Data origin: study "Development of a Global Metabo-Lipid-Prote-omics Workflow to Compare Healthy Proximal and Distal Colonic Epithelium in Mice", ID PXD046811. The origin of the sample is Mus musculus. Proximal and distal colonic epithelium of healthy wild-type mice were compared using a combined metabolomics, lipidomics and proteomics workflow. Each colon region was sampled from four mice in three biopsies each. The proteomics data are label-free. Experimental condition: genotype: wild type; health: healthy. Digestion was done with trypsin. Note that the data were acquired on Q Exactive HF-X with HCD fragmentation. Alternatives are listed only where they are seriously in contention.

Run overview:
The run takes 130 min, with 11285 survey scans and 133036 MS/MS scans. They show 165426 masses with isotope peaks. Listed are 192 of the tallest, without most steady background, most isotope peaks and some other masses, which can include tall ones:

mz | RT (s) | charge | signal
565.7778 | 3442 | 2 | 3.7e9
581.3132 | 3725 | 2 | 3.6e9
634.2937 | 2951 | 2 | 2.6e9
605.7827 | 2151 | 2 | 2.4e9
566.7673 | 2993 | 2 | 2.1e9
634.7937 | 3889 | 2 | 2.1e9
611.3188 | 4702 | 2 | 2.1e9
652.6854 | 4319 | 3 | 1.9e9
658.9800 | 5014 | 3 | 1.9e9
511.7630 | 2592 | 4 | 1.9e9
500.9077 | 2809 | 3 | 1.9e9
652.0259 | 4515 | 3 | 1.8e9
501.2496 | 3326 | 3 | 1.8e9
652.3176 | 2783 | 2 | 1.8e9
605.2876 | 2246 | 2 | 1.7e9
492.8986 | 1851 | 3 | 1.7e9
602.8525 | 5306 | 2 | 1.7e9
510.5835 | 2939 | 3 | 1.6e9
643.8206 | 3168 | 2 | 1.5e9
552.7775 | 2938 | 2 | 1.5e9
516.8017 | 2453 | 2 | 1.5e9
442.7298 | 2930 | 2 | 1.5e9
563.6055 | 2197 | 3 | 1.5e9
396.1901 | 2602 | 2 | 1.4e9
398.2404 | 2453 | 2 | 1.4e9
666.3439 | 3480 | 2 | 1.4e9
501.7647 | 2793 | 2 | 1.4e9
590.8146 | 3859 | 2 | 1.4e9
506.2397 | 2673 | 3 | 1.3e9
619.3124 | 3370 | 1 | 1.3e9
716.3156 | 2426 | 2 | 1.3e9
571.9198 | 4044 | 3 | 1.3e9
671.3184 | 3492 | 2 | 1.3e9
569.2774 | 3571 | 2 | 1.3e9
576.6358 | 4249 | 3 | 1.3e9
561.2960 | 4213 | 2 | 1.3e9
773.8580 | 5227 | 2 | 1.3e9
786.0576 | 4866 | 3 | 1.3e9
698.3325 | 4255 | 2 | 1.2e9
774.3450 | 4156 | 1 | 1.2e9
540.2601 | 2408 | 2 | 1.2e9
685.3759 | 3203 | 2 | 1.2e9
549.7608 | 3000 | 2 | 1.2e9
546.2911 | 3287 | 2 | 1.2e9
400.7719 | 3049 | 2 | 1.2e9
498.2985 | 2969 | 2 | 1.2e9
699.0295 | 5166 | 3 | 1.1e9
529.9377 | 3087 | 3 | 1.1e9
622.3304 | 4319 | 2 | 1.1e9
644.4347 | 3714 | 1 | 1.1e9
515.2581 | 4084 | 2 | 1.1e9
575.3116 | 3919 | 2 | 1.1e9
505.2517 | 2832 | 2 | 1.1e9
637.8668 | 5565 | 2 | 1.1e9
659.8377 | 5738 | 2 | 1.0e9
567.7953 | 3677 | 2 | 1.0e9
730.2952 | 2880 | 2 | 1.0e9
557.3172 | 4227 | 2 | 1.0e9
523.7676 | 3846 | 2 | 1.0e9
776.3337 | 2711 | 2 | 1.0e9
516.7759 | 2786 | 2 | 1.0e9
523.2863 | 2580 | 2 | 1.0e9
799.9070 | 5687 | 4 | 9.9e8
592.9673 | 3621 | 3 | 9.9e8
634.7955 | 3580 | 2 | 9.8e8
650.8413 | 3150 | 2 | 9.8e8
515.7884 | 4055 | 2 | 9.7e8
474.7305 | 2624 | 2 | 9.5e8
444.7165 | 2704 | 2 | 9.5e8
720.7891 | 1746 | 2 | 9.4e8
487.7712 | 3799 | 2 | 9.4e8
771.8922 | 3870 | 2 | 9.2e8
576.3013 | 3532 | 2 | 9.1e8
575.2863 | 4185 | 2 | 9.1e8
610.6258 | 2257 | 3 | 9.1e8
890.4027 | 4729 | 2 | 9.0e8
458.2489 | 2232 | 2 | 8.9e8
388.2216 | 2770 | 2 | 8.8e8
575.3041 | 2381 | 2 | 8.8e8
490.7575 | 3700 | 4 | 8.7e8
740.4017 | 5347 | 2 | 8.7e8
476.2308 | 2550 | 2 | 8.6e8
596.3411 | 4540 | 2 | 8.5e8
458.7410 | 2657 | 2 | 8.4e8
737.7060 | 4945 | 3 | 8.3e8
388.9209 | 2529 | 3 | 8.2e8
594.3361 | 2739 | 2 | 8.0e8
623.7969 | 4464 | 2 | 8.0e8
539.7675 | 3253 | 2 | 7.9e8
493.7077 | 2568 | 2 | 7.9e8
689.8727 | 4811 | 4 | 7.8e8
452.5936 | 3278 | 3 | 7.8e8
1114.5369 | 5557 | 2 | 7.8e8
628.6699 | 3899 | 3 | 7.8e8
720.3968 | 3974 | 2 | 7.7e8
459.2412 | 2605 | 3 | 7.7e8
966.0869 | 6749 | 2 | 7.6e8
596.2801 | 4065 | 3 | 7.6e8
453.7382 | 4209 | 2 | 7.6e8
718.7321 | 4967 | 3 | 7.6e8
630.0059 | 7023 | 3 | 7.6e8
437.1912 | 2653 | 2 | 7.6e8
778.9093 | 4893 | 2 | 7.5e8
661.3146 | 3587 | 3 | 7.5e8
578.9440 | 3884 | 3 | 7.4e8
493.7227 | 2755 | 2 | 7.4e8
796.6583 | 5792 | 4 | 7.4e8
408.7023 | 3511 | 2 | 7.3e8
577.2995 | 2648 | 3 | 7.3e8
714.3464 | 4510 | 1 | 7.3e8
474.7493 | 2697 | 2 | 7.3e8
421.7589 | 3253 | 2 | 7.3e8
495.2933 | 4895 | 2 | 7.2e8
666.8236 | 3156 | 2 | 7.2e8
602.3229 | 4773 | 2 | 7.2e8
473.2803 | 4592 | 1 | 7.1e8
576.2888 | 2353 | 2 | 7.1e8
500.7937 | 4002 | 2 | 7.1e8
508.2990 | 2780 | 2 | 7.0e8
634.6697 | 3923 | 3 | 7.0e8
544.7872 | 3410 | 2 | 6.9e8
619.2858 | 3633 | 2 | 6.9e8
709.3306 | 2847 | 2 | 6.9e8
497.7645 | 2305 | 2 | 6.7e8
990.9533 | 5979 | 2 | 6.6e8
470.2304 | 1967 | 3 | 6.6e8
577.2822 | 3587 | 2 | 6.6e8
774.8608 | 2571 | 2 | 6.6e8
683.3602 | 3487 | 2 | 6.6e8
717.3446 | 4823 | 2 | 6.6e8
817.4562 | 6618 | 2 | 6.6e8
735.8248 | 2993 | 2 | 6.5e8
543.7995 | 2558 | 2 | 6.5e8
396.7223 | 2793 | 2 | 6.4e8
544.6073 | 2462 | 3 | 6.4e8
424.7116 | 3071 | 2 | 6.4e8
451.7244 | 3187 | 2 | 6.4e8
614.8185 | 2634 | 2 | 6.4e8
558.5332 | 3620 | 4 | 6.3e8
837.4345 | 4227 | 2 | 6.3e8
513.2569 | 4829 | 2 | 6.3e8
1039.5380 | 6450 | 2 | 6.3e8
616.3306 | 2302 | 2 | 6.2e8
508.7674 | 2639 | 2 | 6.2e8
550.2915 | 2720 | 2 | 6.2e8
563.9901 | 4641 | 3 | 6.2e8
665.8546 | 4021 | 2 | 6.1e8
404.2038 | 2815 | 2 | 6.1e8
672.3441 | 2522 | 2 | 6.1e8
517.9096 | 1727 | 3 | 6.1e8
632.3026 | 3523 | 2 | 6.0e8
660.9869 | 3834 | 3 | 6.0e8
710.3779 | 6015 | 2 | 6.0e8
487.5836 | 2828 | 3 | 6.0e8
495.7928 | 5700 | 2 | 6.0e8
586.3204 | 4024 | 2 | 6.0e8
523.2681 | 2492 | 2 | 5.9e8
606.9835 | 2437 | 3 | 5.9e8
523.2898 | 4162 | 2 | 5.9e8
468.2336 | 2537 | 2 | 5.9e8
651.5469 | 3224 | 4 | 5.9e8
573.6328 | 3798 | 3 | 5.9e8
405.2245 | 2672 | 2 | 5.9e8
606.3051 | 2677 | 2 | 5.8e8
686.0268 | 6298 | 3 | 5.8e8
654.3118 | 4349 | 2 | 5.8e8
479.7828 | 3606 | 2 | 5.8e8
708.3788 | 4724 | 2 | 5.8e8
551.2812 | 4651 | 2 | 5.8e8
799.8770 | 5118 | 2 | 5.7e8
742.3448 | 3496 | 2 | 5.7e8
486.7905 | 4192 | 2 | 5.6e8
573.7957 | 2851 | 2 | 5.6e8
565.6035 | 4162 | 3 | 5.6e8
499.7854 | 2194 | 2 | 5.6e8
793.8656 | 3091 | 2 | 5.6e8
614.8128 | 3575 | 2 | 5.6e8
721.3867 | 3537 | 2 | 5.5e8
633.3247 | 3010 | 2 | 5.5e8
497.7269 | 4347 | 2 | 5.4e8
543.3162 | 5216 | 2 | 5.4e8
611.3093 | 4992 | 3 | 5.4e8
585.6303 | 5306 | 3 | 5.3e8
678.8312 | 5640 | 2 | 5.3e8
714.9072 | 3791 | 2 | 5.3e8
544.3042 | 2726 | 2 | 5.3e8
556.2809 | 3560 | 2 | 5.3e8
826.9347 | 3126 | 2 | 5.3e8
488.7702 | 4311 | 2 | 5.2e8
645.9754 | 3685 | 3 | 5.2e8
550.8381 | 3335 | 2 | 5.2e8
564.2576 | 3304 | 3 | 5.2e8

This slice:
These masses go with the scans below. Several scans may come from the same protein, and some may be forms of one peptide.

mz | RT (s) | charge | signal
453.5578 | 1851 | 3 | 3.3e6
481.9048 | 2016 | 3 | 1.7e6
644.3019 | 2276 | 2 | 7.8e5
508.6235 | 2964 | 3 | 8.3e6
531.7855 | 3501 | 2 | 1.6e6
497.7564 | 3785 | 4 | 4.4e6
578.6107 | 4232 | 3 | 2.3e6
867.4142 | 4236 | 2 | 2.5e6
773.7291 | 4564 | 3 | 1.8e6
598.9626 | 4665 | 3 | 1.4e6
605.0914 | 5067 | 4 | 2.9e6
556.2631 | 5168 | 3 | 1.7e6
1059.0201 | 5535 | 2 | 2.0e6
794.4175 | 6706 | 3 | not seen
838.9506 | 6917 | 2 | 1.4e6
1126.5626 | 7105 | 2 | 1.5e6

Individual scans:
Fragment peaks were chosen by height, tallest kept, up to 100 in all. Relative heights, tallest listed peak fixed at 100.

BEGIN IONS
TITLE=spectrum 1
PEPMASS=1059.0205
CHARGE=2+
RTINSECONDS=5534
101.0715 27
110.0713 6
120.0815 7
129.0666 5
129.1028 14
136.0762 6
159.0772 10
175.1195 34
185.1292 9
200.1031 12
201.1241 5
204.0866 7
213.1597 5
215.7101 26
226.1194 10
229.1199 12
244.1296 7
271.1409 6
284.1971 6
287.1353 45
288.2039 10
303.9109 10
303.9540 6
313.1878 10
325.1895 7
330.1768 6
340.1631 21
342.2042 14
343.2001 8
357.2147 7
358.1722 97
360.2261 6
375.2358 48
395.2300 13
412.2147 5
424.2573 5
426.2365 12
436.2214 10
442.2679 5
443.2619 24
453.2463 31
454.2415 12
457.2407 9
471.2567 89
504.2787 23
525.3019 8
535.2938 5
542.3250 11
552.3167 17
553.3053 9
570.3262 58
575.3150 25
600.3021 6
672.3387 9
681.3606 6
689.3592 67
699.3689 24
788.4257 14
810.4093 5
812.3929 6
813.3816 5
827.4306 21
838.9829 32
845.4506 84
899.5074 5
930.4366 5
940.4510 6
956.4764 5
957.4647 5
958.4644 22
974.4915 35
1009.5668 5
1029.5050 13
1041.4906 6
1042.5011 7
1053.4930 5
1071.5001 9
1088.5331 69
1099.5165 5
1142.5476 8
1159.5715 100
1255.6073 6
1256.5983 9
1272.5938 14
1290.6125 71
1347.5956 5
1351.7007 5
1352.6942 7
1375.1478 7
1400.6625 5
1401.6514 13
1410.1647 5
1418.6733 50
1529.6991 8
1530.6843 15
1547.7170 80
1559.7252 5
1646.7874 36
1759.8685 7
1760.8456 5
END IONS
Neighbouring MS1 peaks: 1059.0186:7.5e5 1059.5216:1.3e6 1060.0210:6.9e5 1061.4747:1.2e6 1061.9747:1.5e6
Assigned peaks: 1159.5715 [y_11]; 358.1722 [b_4]; 471.2567 [b_5]; 845.4506 [y_8]; 1547.7170 [y_14]; 1290.6125 [y_12]; 1088.5331 [y_10]; 689.3592 [y_6]; 570.3262 [b_6]; 1418.6733 [y_13]; 375.2358 [y_3]; 287.1353 [b_3]; 1646.7874 [y_15]; 974.4915 [y_9]; 175.1195 [y_1]; 453.2463 [b_5-H2O]; 101.0715 [imm Q]; 575.3150 [y_5]; 699.3689 [b_7]; 443.2619 [a_5]; 504.2787 [y_4]; 958.4644 [b_9]; 340.1631 [b_4-H2O]; 827.4306 [b_8]; 552.3167 [b_6-H2O]; 1530.6843 [y_14-NH3]; 342.2042 [internal LVE]; 788.4257 [y_7]; 1272.5938 [b_12]; 1029.5050 [b_10]; 1401.6514 [y_13-NH3]; 200.1031 [internal AQ]; 229.1199 [internal VE]; 313.1878 [internal QAL]; 159.0772 [b_2]; 288.2039 [y_2]; 672.3387 [y_6-NH3]; 1071.5001 [y_10-NH3]; 185.1292 [internal AL]; 1529.6991 [y_14-H2O]; 1142.5476 [y_11-NH3]; 1759.8685 [y_16]; 681.3606 [b_7-H2O]; 330.1768 [a_4]; 940.4510 [b_9-H2O]; 271.1409 [internal AQA]; 284.1971 [internal ALV]; 213.1597 [internal LV]; 956.4764 [y_9-H2O]; 1400.6625 [y_13-H2O]; 201.1241 [internal SI]; 957.4647 [y_9-NH3]
Peptide call: SAQALVEQMANEGVNAESIR (99%)
Source protein: Dystrophin (Dmd, P11531)

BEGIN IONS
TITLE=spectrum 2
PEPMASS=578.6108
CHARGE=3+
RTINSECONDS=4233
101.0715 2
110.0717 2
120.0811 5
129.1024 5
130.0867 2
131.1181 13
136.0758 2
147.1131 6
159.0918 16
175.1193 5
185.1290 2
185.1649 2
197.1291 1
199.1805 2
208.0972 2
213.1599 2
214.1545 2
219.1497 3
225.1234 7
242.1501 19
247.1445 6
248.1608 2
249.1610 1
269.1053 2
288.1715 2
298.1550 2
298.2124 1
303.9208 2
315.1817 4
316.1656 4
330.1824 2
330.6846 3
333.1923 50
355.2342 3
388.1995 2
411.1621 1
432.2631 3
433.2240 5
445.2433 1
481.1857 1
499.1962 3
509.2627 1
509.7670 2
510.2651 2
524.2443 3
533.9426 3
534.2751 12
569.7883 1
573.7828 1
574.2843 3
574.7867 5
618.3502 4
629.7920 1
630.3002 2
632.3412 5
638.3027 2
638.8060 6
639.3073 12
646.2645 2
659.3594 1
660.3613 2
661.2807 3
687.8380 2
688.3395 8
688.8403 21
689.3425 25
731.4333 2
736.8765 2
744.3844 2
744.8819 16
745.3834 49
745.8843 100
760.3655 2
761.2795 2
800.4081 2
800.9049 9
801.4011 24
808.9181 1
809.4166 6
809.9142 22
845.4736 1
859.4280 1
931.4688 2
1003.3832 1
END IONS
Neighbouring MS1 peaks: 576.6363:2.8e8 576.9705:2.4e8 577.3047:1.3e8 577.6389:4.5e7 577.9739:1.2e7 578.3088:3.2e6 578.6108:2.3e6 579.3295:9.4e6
Assigned peaks: 147.1131 [y_1]; 120.0811 [imm F]; 129.1024 [y_1-H2O]; 618.3502 [y_5]; 499.1962 [b_4]; 110.0717 [imm H]; 731.4333 [y_6]; 248.1608 [y_2]; 646.2645 [b_5]; 130.0867 [y_1-NH3]; 761.2795 [b_6]; 101.0715 [imm Q]; 269.1053 [b_2]; 481.1857 [b_4-H2O]; 1003.3832 [b_8]; 845.4736 [y_7]
Peptide call: HMETFDQNIEQITK (90%)
Source protein: Dystrophin (Dmd, P11531)

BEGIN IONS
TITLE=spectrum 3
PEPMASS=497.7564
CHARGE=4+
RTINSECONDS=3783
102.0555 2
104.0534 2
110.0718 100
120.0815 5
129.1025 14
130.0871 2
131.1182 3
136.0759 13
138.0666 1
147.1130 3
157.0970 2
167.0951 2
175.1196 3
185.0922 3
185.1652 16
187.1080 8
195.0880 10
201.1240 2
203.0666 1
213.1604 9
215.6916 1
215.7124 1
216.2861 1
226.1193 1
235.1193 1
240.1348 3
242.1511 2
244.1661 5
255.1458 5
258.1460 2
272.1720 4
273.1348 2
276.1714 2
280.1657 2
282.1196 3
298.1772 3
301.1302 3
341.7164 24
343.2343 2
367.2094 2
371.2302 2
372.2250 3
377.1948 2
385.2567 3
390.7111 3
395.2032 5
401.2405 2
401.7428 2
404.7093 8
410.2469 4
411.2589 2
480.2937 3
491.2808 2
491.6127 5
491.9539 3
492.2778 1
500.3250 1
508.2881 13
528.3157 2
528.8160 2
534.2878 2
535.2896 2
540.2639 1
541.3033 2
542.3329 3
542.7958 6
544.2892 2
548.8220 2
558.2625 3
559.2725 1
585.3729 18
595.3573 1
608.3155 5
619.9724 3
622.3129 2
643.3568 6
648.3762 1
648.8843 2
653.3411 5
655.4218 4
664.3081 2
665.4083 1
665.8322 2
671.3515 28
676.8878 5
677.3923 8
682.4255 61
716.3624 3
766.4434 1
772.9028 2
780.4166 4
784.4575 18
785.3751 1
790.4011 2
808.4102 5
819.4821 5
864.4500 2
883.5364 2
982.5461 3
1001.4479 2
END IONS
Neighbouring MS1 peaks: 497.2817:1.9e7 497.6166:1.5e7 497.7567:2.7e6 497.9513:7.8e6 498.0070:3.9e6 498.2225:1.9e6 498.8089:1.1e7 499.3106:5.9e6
Assigned peaks: 110.0718 [imm H]; 129.1025 [y_1-H2O]; 147.1130 [y_1]; 716.3624 [y_12 2+]; 242.1511 [b_2]; 102.0555 [imm E]; 535.2896 [y_4]; 864.4500 [y_7]; 104.0534 [imm M]; 622.3129 [y_10 2+]; 772.9028 [y_13 2+]; 130.0871 [y_1-NH3]; 665.8322 [y_11 2+]; 540.2639 [b_5-NH3]
Peptide call: IQSDLTSHEISLEEMKK (99%)
Source protein: Dystrophin (Dmd, P11531)
Apparently also in the isolation window: HGSIIYHPSLLPR/3 at m/z 497.28, with 175.1196 [y_1]; 195.0880 [b_2]; 272.1720 [y_2]; 282.1196 [b_3]; 385.2567 [y_3]; 395.2032 [b_4]; 508.2881 [b_5]; 585.3729 [y_5]; 671.3515 [b_6]; 682.4255 [y_6]; 808.4102 [b_7]; 819.4821 [y_7]; 982.5461 [y_8]

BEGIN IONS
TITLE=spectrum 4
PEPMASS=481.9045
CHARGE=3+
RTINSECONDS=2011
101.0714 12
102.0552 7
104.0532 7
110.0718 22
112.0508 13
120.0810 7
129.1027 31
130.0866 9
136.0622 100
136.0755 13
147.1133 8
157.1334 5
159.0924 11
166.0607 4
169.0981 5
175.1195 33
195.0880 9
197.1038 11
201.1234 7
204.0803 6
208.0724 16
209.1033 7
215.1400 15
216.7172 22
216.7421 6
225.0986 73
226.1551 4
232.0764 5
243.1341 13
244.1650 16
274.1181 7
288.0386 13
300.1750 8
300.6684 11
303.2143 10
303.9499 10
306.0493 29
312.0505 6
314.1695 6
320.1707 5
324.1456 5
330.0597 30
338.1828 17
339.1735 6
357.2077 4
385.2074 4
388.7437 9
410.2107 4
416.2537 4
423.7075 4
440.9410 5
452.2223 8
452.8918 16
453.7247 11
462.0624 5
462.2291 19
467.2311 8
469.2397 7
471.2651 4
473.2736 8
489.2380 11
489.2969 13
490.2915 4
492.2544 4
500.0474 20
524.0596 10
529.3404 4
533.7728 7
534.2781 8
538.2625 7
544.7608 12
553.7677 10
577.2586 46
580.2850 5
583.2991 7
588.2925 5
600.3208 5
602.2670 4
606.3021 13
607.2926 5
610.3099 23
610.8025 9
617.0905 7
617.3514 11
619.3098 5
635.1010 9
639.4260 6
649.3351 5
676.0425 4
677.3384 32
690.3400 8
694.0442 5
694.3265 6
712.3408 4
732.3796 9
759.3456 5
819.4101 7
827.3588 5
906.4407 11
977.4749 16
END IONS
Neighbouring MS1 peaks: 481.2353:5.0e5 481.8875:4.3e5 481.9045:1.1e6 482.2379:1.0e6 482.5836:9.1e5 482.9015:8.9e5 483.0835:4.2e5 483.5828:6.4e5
Assigned peaks: 225.0986 [b_2]; 175.1195 [y_1]; 610.3099 [y_10 2+]; 110.0718 [imm H]; 338.1828 [b_3]; 452.8918 [y_11 3+]; 977.4749 [y_8]; 489.2969 [y_3]; 544.7608 [y_9-H2O 2+]; 101.0714 [imm Q]; 617.3514 [y_4]; 197.1038 [a_2]; 906.4407 [y_7]; 159.0924 [imm W]; 300.6684 [y_4-NH3 2+]; 489.2380 [y_8 2+]; 453.7247 [y_7 2+]; 553.7677 [y_9 2+]; 303.2143 [y_2]; 732.3796 [y_5]; 467.2311 [b_4]; 102.0552 [imm E]; 538.2625 [b_5]; 819.4101 [y_6]; 694.3265 [b_7-H2O]; 314.1695 [internal LEA]; 607.2926 [b_6-H2O]; 827.3588 [b_8]; 320.1707 [b_3-H2O]; 600.3208 [y_4-NH3]; 410.2107 [y_6 2+]
Peptide call: SHLEASSDQWKR (99%)
Source protein: Dystrophin (Dmd, P11531)

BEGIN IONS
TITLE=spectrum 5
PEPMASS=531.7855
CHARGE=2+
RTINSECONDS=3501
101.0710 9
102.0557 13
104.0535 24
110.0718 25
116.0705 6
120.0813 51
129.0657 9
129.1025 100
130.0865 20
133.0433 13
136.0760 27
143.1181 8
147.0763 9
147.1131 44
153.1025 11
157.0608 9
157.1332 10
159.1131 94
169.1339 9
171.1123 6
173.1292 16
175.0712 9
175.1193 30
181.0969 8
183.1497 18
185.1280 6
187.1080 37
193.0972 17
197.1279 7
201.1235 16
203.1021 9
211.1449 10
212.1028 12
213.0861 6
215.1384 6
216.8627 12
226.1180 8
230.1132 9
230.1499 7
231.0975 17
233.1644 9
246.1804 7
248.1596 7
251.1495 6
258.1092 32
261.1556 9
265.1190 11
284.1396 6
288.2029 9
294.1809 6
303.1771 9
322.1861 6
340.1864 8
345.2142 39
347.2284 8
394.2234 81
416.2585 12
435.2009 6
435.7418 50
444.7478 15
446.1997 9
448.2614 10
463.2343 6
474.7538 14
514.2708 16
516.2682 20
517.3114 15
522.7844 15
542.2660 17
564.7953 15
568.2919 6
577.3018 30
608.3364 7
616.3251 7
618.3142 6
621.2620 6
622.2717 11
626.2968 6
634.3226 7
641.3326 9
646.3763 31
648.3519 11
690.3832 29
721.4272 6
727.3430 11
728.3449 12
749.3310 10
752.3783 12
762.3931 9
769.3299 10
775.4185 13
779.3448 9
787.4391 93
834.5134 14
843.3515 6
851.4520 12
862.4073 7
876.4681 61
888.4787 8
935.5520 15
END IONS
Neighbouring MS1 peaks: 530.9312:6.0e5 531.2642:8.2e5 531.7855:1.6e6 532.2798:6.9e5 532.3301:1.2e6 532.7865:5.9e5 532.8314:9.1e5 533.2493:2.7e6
Assigned peaks: 129.1025 [y_1-H2O]; 159.1131 [a_2]; 876.4681 [y_8]; 147.1131 [y_1]; 187.1080 [b_2]; 646.3763 [y_6]; 516.2682 [y_5-NH3]; 130.0865 [y_1-NH3]; 522.7844 [parent-H2O 2+]; 102.0557 [imm E]; 775.4185 [y_7]; 347.2284 [y_3]
Peptide call: SVTELGESLK (90%)
Source protein: Dystrophin (Dmd, P11531)
Apparently also in the isolation window: SSTPIEMAVK/2 at m/z 531.78, with 175.0712 [b_2]; 246.1804 [y_2]; 448.2614 [y_4]; 577.3018 [y_5]; 690.3832 [y_6]; 787.4391 [y_7]

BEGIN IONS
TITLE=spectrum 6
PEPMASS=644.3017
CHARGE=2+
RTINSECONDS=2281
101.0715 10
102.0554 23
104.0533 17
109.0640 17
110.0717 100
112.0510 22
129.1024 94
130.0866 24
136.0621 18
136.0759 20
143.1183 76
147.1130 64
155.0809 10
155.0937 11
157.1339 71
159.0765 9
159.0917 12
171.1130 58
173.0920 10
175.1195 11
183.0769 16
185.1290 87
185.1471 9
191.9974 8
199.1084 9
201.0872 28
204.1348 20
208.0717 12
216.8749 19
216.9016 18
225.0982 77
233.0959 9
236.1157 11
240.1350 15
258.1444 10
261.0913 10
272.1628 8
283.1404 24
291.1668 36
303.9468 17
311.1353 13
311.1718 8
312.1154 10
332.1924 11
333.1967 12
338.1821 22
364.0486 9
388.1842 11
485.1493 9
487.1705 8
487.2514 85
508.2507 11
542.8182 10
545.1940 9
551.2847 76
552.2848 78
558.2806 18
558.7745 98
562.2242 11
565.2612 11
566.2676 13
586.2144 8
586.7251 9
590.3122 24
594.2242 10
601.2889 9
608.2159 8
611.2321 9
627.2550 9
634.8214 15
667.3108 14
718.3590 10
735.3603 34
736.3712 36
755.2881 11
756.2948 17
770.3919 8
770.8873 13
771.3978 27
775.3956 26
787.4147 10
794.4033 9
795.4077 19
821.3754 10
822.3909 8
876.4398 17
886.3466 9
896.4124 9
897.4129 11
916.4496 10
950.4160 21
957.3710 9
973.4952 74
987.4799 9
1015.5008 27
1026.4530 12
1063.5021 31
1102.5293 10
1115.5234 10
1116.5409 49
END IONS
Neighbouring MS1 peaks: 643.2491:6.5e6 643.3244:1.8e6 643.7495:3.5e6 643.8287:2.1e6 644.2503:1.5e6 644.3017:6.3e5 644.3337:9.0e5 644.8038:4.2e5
Against scan 4, this peptide measures about 156.10 Da lighter. The peaks in common include that scan's b_2 and b_3. Shifted by that mass: scan 4's y_2 to 147.1130 (y_1 here), y_3 to 333.1967 (y_2 here), y_8 to 821.3754 (y_7 here).
Assigned peaks: 110.0717 [imm H]; 129.1024 [y_1-H2O]; 225.0982 [b_2]; 147.1130 [y_1]; 1063.5021 [y_9]; 130.0866 [y_1-NH3]; 102.0554 [imm E]; 338.1821 [b_3]; 950.4160 [y_8]; 333.1967 [y_2]; 159.0917 [imm W]; 821.3754 [y_7]; 101.0715 [imm Q]
Peptide call: SHLEASSDQWK (99%)
Source protein: Dystrophin (Dmd, P11531)
Apparently also in the isolation window: AVTGYKDPYSGK/2 at m/z 643.33, with 171.1130 [b_2]; 204.1348 [y_2]; 272.1628 [b_3]; 291.1668 [y_3]; 551.2847 [y_5]; 794.4033 [y_7]

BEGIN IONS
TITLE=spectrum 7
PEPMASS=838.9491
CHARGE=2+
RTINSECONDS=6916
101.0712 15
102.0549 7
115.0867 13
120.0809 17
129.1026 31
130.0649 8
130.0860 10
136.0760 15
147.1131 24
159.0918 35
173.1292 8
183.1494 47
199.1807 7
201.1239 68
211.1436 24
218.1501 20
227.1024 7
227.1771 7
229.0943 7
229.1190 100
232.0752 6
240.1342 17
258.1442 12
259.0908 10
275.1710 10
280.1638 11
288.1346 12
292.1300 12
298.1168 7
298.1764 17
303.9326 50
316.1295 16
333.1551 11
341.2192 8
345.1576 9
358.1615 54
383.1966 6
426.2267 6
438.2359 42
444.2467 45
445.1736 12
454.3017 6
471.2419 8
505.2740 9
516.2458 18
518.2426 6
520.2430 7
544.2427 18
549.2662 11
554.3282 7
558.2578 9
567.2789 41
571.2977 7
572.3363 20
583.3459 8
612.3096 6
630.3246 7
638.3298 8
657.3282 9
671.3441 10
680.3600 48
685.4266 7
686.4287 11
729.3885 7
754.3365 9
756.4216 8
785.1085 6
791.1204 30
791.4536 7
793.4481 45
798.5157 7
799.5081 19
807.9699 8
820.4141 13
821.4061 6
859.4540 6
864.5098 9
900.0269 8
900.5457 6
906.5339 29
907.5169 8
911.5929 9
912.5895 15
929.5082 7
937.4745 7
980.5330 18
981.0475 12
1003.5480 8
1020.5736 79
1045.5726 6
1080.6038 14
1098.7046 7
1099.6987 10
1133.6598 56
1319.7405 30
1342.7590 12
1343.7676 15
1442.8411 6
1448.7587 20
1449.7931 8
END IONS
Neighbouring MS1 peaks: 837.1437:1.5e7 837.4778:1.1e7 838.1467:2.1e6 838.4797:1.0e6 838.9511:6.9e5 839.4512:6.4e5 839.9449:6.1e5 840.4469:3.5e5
Assigned peaks: 229.1190 [b_2]; 1020.5736 [y_8]; 201.1239 [a_2]; 1133.6598 [y_9]; 358.1615 [b_3]; 680.3600 [y_5]; 793.4481 [y_6]; 438.2359 [y_3]; 567.2789 [y_4]; 159.0918 [imm W]; 129.1026 [y_1-H2O]; 1319.7405 [y_10]; 906.5339 [y_7]; 147.1131 [y_1]; 544.2427 [b_4]; 516.2458 [a_4]; 316.1295 [internal EW]; 136.0760 [imm Y]; 101.0712 [imm Q]; 445.1736 [internal EEW]; 258.1442 [y_2-NH3]; 292.1300 [internal YQ]; 288.1346 [internal EW-CO]; 549.2662 [y_4-H2O]; 259.0908 [internal EE]; 275.1710 [y_2]; 130.0860 [y_1-NH3]; 657.3282 [b_5]; 558.2578 [internal EEWL]; 754.3365 [b_6-NH3]; 1003.5480 [y_8-NH3]; 341.2192 [internal LNL]; 298.1168 [internal EW-H2O]; 227.1771 [internal LL]; 102.0549 [imm E]; 199.1807 [internal LL-CO]; 454.3017 [internal LNLL]
Peptide call: VEEWLNLLLEYQK (99%)
Source protein: Dystrophin (Dmd, P11531)

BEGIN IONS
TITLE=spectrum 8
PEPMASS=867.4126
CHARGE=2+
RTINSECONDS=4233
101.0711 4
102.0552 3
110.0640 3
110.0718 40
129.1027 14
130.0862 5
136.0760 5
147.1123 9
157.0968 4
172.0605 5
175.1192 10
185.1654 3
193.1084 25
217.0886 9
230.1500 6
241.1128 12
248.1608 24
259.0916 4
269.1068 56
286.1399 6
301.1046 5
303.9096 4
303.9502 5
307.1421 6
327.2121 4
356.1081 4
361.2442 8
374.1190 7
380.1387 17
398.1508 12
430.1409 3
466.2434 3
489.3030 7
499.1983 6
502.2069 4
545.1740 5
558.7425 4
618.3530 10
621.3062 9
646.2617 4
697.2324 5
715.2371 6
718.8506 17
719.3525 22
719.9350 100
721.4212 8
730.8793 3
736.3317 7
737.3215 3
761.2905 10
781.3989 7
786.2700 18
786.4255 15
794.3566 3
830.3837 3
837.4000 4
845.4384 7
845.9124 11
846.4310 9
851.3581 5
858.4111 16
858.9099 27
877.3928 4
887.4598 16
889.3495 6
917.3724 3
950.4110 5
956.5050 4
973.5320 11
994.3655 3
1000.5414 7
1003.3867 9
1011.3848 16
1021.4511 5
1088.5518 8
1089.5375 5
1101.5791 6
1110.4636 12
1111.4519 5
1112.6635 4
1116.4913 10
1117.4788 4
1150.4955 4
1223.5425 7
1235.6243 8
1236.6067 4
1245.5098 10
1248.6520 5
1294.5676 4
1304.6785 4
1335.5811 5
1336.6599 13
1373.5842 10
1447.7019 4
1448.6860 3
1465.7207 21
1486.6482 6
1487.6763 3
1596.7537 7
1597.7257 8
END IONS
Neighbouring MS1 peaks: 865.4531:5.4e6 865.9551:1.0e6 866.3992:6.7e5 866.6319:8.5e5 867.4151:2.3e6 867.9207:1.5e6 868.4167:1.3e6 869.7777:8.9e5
The same neutral mass as scan 2, at another charge and at about the same time. Recurring here: that scan's b_2, b_4, b_5, b_6, b_8, y_1, y_2 and y_5.
Assigned peaks: 269.1068 [b_2]; 110.0718 [imm H]; 858.9099 [parent-NH3 2+]; 248.1608 [y_2]; 1465.7207 [y_12]; 380.1387 [b_3-H2O]; 858.4111 [parent-H2O 2+]; 129.1027 [y_1-H2O]; 1336.6599 [y_11]; 241.1128 [a_2]; 398.1508 [b_3]; 973.5320 [y_8]; 761.2905 [b_6]; 1116.4913 [b_9]; 1245.5098 [b_10]; 618.3530 [y_5]; 1373.5842 [b_11]; 147.1123 [y_1]; 1003.3867 [b_8]; 361.2442 [y_3]; 1235.6243 [y_10]; 1088.5518 [y_9]; 1596.7537 [y_13]; 489.3030 [y_4]; 230.1500 [y_2-H2O]; 1486.6482 [b_12]; 499.1983 [b_4]; 889.3495 [b_7]; 130.0862 [y_1-NH3]; 101.0711 [imm Q]; 502.2069 [b_8 2+]; 646.2617 [b_5]; 1447.7019 [y_12-H2O]; 956.5050 [y_8-NH3]; 558.7425 [b_9 2+]; 794.3566 [b_13 2+]; 102.0552 [imm E]; 1448.6860 [y_12-NH3]
Peptide call: HMETFDQNIEQITK (99%)
Source protein: Dystrophin (Dmd, P11531)

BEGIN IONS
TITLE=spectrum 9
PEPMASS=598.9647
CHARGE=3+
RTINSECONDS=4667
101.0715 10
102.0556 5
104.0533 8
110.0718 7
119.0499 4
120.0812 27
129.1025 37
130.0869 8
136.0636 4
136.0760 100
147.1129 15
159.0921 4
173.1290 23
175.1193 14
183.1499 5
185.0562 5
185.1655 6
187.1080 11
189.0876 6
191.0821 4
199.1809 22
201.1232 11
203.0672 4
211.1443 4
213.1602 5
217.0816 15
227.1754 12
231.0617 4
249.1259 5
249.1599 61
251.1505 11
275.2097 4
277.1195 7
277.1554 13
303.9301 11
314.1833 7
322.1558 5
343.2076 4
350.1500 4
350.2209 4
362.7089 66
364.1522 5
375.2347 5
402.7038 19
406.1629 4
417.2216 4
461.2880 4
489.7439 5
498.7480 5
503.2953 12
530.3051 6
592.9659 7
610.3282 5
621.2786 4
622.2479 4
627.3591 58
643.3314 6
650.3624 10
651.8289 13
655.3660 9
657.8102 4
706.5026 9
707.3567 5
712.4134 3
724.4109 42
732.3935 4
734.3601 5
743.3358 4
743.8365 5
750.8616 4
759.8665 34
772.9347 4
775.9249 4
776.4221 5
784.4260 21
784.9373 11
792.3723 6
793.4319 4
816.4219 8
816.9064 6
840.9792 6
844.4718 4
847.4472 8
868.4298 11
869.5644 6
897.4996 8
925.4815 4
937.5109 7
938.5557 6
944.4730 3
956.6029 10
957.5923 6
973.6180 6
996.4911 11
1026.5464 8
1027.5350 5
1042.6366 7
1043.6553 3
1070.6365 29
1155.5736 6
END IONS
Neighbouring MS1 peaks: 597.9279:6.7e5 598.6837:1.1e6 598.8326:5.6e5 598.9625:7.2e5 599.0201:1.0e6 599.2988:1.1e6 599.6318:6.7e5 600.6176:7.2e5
Assigned peaks: 136.0760 [imm Y]; 249.1599 [a_2]; 129.1025 [y_1-H2O]; 759.8665 [y_12 2+]; 120.0812 [imm F]; 147.1129 [y_1]; 651.8289 [y_10 2+]; 277.1554 [b_2]; 655.3660 [y_5]; 130.0869 [y_1-NH3]; 1026.5464 [y_8]; 816.4219 [y_13 2+]; 897.4996 [y_7]; 110.0718 [imm H]; 592.9659 [parent-H2O 3+]; 1155.5736 [y_9]; 102.0556 [imm E]; 707.3567 [y_11-H2O 2+]; 364.1522 [internal SEF]; 275.2097 [y_2]; 461.2880 [y_3]; 406.1629 [internal EFE]; 159.0921 [imm W]; 750.8616 [y_12-H2O 2+]
Peptide call: YLSEFEEIEGHWKK (99%)
Source protein: Dystrophin (Dmd, P11531)
Apparently also in the isolation window: ILIRPLYSNPPLNGAR/3 at m/z 598.69, with 175.1193 [y_1]; 227.1754 [b_2]; 417.2216 [y_4]; 530.3051 [y_5]; 627.3591 [y_6]; 706.5026 [b_6]; 724.4109 [y_7]; 869.5644 [b_7]; 925.4815 [y_9]; 1070.6365 [b_9]

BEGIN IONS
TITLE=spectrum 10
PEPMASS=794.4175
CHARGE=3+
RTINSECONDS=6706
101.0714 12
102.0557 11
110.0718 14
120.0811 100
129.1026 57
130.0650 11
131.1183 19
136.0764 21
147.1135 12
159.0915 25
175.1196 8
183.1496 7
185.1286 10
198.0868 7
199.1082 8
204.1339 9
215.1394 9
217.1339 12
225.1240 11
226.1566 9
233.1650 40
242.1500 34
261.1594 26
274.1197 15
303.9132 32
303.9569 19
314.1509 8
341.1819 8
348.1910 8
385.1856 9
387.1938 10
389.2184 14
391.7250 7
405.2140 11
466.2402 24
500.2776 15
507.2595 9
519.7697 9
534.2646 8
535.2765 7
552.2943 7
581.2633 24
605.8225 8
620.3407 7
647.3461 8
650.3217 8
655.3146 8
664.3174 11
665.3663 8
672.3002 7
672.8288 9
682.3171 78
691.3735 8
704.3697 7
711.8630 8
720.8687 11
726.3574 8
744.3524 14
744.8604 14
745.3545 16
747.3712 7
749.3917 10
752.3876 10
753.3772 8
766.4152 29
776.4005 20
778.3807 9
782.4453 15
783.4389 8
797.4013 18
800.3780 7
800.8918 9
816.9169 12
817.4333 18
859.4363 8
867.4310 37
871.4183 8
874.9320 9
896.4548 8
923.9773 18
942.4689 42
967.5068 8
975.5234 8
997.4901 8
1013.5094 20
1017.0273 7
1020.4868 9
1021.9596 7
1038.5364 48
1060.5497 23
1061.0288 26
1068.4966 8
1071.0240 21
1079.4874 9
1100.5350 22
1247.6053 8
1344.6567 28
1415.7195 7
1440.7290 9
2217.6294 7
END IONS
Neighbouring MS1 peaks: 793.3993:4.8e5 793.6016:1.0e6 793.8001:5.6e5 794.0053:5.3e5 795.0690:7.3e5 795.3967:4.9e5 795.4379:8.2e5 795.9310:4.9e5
Assigned peaks: 120.0811 [imm F]; 129.1026 [y_1-H2O]; 233.1650 [a_2]; 867.4310 [y_16 2+]; 261.1594 [b_2]; 159.0915 [imm W]; 1060.5497 [y_19 2+]; 923.9773 [y_17 2+]; 147.1135 [y_1]; 101.0714 [imm Q]; 816.9169 [y_15 2+]; 102.0557 [imm E]; 752.3876 [y_14 2+]; 647.3461 [b_5]; 534.2646 [b_4]; 348.1910 [b_3]; 859.4363 [b_7-H2O]; 1415.7195 [y_13-NH3]; 704.3697 [y_6]; 1017.0273 [y_18 2+]
Peptide call: FLSWITEAETTANVLQDASRK via the M+1 peak (90%)
Source protein: Dystrophin (Dmd, P11531)

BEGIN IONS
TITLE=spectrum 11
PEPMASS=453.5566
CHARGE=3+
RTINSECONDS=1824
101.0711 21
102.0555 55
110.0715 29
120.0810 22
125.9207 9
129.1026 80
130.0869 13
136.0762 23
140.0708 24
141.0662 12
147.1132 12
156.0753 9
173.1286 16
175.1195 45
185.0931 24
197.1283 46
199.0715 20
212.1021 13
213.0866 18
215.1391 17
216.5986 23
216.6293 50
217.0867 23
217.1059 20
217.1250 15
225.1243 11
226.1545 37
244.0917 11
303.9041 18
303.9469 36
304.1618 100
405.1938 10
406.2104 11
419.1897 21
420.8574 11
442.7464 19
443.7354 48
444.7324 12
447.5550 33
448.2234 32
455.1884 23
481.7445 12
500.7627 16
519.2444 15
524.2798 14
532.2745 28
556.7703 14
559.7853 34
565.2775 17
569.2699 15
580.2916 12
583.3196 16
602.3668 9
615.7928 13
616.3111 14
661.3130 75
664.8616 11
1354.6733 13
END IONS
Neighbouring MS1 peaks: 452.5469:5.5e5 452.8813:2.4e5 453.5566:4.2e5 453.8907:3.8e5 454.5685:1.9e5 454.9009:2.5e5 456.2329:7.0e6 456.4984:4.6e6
Assigned peaks: 304.1618 [y_2]; 661.3130 [y_5]; 102.0555 [imm E]; 443.7354 [y_7 2+]; 175.1195 [y_1]; 447.5550 [parent-H2O 3+]; 532.2745 [y_4]; 455.1884 [b_4-H2O]; 419.1897 [y_3]; 101.0711 [a_1]; 213.0866 [b_2-NH3]; 565.2775 [y_9 2+]; 500.7627 [y_8 2+]; 519.2444 [b_9-H2O 2+]; 556.7703 [y_9-NH3 2+]; 212.1021 [b_2-H2O]; 615.7928 [y_10 2+]; 405.1938 [b_7-H2O 2+]
Peptide call: QTENPKELDER (99%)
Source protein: Dystrophin (Dmd, P11531)

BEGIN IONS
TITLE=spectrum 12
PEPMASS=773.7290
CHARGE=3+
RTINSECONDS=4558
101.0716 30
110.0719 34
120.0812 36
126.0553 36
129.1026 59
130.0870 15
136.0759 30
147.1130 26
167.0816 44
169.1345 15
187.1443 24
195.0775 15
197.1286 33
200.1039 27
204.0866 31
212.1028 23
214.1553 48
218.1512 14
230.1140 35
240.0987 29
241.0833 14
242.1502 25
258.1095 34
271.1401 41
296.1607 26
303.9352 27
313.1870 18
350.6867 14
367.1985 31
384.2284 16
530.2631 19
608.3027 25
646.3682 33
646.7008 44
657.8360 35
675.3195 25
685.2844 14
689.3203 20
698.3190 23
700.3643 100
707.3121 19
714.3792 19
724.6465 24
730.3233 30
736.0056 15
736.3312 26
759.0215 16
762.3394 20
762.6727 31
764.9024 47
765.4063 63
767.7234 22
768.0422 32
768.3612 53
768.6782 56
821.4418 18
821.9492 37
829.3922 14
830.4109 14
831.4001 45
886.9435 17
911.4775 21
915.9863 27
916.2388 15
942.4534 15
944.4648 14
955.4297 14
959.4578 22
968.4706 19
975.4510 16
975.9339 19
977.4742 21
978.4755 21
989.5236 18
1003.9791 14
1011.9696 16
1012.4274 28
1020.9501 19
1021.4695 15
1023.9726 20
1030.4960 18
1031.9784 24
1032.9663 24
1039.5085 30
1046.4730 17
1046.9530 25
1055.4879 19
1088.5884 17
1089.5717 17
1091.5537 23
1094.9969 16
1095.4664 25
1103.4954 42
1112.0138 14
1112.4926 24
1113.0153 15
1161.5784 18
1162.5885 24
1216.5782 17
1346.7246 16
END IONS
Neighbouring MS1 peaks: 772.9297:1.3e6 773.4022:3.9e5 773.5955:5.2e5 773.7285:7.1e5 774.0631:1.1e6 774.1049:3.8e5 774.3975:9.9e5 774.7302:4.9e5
Assigned peaks: 700.3643 [y_6]; 129.1026 [y_1-H2O]; 214.1553 [a_2]; 831.4001 [y_7]; 271.1401 [internal AAQ]; 258.1095 [internal DAA]; 768.0422 [parent-NH3 3+]; 367.1985 [b_4-NH3]; 101.0716 [a_1]; 1039.5085 [y_19 2+]; 136.0759 [imm Y]; 296.1607 [b_3-NH3]; 147.1130 [y_1]; 242.1502 [b_2]; 959.4578 [y_8]; 767.7234 [parent-H2O 3+]; 978.4755 [b_18-H2O 2+]; 968.4706 [y_17 2+]; 530.2631 [b_5-NH3]; 1030.4960 [y_9]; 313.1870 [b_3]; 1216.5782 [y_11]; 886.9435 [y_16 2+]; 384.2284 [b_4]; 942.4534 [y_8-NH3]; 130.0870 [y_1-NH3]; 830.4109 [y_15 2+]; 1003.9791 [y_18 2+]; 350.6867 [y_6 2+]
Peptide call: QLAAYITDKVDAAQMPQEAQK (99%)
Source protein: Dystrophin (Dmd, P11531)

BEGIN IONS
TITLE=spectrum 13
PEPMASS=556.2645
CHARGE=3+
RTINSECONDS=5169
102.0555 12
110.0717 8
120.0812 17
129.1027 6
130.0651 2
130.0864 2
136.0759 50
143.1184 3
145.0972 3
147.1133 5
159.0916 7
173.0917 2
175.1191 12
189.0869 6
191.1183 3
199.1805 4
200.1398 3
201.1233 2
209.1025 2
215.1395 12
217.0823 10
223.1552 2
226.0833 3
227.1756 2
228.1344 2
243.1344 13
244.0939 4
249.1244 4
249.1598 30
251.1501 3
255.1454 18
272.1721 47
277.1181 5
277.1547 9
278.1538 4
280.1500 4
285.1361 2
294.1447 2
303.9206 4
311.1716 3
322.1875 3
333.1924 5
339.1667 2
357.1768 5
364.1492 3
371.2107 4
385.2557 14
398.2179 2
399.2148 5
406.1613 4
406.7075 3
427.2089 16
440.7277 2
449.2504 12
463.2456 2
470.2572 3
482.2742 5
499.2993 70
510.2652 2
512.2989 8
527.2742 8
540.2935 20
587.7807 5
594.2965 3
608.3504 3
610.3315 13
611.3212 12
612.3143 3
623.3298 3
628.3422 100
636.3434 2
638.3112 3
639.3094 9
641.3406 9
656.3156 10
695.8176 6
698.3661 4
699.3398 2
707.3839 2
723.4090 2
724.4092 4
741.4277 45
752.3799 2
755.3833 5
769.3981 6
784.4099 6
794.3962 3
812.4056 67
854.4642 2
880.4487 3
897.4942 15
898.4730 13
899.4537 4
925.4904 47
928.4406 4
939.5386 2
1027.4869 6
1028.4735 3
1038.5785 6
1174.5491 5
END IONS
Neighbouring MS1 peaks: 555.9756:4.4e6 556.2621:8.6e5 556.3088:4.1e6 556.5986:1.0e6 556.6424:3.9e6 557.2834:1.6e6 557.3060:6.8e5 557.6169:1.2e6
Compared with scan 9, this peptide measures about 128.10 Da lighter. Shared peaks include scan 9's b_2 and y_1. Moved by the same mass, divided by the ion's charge: that scan's y_3 to 333.1924 (y_2 here), y_5 to 527.2742 (y_4 here), y_7 to 769.3981 (y_6 here), y_9 to 1027.4869 (y_8 here), y_10 2+ to 587.7807 (y_9 2+ here).
Assigned peaks: 136.0759 [imm Y]; 249.1598 [a_2]; 120.0812 [imm F]; 102.0555 [imm E]; 656.3156 [y_5]; 277.1547 [b_2]; 110.0717 [imm H]; 527.2742 [y_4]; 159.0916 [imm W]; 769.3981 [y_6]; 129.1027 [y_1-H2O]; 695.8176 [y_11 2+]; 1027.4869 [y_8]; 587.7807 [y_9 2+]; 1174.5491 [y_9]; 333.1924 [y_2]; 147.1133 [y_1]; 470.2572 [y_3]; 638.3112 [y_5-H2O]; 130.0864 [y_1-NH3]; 752.3799 [y_6-NH3]
Peptide call: YLSEFEEIEGHWK (99%)
Source protein: Dystrophin (Dmd, P11531)
Apparently also in the isolation window: AFAHITGGGLLENIPR/3 at m/z 555.97, with 175.1191 [y_1]; 272.1721 [y_2]; 385.2557 [y_3]; 427.2089 [b_4]; 499.2993 [y_4]; 540.2935 [b_5]; 628.3422 [y_5]; 641.3406 [b_6]; 698.3661 [b_7]; 741.4277 [y_6]; 755.3833 [b_8]; 812.4056 [b_9]; 925.4904 [b_10]; 1038.5785 [b_11]

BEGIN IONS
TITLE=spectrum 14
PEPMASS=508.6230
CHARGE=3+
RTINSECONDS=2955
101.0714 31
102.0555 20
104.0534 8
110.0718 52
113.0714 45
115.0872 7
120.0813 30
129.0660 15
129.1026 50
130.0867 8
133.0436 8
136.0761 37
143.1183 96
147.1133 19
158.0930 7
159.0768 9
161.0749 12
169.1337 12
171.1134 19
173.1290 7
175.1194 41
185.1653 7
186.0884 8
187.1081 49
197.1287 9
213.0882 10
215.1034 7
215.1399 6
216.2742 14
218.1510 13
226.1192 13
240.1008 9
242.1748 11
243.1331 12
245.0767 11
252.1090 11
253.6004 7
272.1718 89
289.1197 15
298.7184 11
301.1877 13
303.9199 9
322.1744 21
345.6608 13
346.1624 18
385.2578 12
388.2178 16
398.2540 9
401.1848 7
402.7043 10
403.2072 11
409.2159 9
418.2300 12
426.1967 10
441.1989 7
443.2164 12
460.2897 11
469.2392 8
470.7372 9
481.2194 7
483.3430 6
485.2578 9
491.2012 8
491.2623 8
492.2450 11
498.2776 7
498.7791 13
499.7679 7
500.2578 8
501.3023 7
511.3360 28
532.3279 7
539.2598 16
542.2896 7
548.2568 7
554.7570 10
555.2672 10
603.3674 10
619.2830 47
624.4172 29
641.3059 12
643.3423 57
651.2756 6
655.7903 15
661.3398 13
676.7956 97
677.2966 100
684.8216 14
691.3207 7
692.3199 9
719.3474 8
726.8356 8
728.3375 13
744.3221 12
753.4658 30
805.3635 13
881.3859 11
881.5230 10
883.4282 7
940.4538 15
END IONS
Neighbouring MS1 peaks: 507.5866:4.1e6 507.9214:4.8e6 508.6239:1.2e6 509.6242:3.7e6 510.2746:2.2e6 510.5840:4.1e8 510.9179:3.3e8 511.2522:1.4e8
Assigned peaks: 643.3423 [y_6]; 129.1026 [y_1-H2O]; 101.0714 [imm Q]; 753.4658 [b_6]; 624.4172 [b_5]; 511.3360 [b_4]; 322.1744 [y_6 2+]; 102.0555 [imm E]; 147.1133 [y_1]; 218.1510 [y_2]; 418.2300 [y_4]; 881.5230 [b_7]; 398.2540 [b_3]; 130.0867 [y_1-NH3]; 483.3430 [a_4]
Peptide call: LRQLLEQPQAEAK (90%)
Source protein: Dystrophin (Dmd, P11531)

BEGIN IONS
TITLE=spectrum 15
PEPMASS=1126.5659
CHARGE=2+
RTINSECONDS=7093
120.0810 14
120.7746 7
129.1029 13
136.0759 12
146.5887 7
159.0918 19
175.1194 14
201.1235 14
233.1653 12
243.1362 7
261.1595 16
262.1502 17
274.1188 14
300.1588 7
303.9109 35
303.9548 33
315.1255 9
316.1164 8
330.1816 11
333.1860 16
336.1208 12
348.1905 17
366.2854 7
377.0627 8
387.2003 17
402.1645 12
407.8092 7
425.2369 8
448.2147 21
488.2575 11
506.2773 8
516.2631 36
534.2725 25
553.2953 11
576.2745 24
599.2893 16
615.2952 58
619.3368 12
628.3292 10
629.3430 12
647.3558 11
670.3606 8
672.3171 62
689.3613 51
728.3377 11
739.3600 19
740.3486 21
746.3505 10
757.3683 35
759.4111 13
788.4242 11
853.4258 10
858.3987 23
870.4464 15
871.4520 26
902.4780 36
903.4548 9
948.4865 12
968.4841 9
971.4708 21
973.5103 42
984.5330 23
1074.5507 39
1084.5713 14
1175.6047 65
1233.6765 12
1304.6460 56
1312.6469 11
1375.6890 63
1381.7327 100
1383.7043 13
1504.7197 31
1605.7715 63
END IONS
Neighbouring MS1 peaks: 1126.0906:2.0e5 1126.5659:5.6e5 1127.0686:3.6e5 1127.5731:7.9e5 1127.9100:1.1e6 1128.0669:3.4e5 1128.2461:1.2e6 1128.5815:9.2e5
Assigned peaks: 1175.6047 [y_11]; 1375.6890 [y_13]; 1605.7715 [y_15]; 1304.6460 [y_12]; 689.3613 [y_6]; 973.5103 [y_9]; 1074.5507 [y_10]; 516.2631 [b_4-H2O]; 902.4780 [y_8]; 1504.7197 [y_14]; 534.2725 [b_4]; 576.2745 [y_5]; 448.2147 [y_4]; 159.0918 [imm W]; 262.1502 [y_2]; 348.1905 [b_3]; 387.2003 [internal LSW]; 261.1595 [b_2]; 333.1860 [y_3]; 274.1188 [internal SW]; 120.0810 [imm F]; 175.1194 [y_1]; 201.1235 [internal LS]; 402.1645 [internal QDAS]; 948.4865 [b_8]; 629.3430 [b_5-H2O]; 233.1653 [a_2]; 788.4242 [y_7]; 330.1816 [b_3-H2O]; 647.3558 [b_5]; 506.2773 [a_4]
Peptide call: FLSWITEAETTANVLQDASR (99%)
Source protein: Dystrophin (Dmd, P11531)

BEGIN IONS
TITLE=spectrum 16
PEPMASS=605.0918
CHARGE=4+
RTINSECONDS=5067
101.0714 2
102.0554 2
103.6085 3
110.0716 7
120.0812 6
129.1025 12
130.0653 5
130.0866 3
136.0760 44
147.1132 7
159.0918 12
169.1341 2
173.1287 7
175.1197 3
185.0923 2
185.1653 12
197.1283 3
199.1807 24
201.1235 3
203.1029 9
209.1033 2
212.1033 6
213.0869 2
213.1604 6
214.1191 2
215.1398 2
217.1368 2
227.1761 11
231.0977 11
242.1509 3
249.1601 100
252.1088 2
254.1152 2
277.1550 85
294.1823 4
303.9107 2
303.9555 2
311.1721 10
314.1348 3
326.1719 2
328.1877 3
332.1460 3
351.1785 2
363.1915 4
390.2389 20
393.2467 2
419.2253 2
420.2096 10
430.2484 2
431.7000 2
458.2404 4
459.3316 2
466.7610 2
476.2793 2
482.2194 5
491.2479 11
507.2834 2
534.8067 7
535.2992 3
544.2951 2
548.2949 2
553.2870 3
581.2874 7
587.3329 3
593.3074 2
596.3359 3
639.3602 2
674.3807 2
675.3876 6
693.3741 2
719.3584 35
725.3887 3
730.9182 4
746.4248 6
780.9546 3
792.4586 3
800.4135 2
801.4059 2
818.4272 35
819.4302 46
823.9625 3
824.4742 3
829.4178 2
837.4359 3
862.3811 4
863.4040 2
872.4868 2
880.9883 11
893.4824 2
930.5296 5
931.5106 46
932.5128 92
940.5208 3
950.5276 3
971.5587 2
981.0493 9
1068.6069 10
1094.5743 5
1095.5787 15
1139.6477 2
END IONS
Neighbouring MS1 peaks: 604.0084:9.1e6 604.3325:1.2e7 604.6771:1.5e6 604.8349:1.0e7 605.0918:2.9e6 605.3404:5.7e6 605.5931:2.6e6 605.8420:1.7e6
Assigned peaks: 199.1807 [a_2]; 129.1025 [y_1-H2O]; 880.9883 [y_17 2+]; 227.1761 [b_2]; 1068.6069 [y_10]; 981.0493 [y_19 2+]; 534.8067 [y_10 2+]; 110.0716 [imm H]; 147.1132 [y_1]; 675.3876 [b_13 2+]; 930.5296 [y_18 2+]; 730.9182 [y_14 2+]; 823.9625 [y_16 2+]; 130.0866 [y_1-NH3]; 102.0554 [imm E]; 872.4868 [y_17-NH3 2+]; 101.0714 [imm Q]; 971.5587 [y_9]; 674.3807 [y_13 2+]; 459.3316 [y_4]; 1139.6477 [y_11]
Peptide call: LLTETVNSVIAHAPPSAQEALKK (90%)
Source protein: Dystrophin (Dmd, P11531)

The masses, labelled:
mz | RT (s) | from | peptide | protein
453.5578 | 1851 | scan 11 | QTENPKELDER | Dmd
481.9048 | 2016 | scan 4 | SHLEASSDQWKR | Dmd
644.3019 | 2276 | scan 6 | SHLEASSDQWK | Dmd
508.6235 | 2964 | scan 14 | LRQLLEQPQAEAK | Dmd
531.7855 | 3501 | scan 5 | SVTELGESLK | Dmd
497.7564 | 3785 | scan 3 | IQSDLTSHEISLEEMKK | Dmd
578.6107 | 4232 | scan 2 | HMETFDQNIEQITK | Dmd
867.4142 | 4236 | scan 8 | HMETFDQNIEQITK | Dmd
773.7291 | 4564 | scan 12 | QLAAYITDKVDAAQMPQEAQK | Dmd
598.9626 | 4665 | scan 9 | YLSEFEEIEGHWKK | Dmd
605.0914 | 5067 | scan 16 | LLTETVNSVIAHAPPSAQEALKK | Dmd
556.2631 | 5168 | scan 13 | YLSEFEEIEGHWK | Dmd
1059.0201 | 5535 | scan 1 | SAQALVEQMANEGVNAESIR | Dmd
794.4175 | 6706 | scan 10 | FLSWITEAETTANVLQDASRK via the M+1 peak | Dmd
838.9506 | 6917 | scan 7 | VEEWLNLLLEYQK | Dmd
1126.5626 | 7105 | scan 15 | FLSWITEAETTANVLQDASR | Dmd

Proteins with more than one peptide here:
- Scans 1, 2, 3, 4, 5, 6, 7, 8, 9, 10, 11, 12, 13, 14, 15 and 16: 15 peptides of Dystrophin (Dmd, P11531). These scans cover residues 785-804, 1020-1033, 1218-1240, 1394-1431, 1536-1546, 1632-1641, 1669-1695, 2694-2714, 2791-2802 and 3586-3598 of its 3678 residues.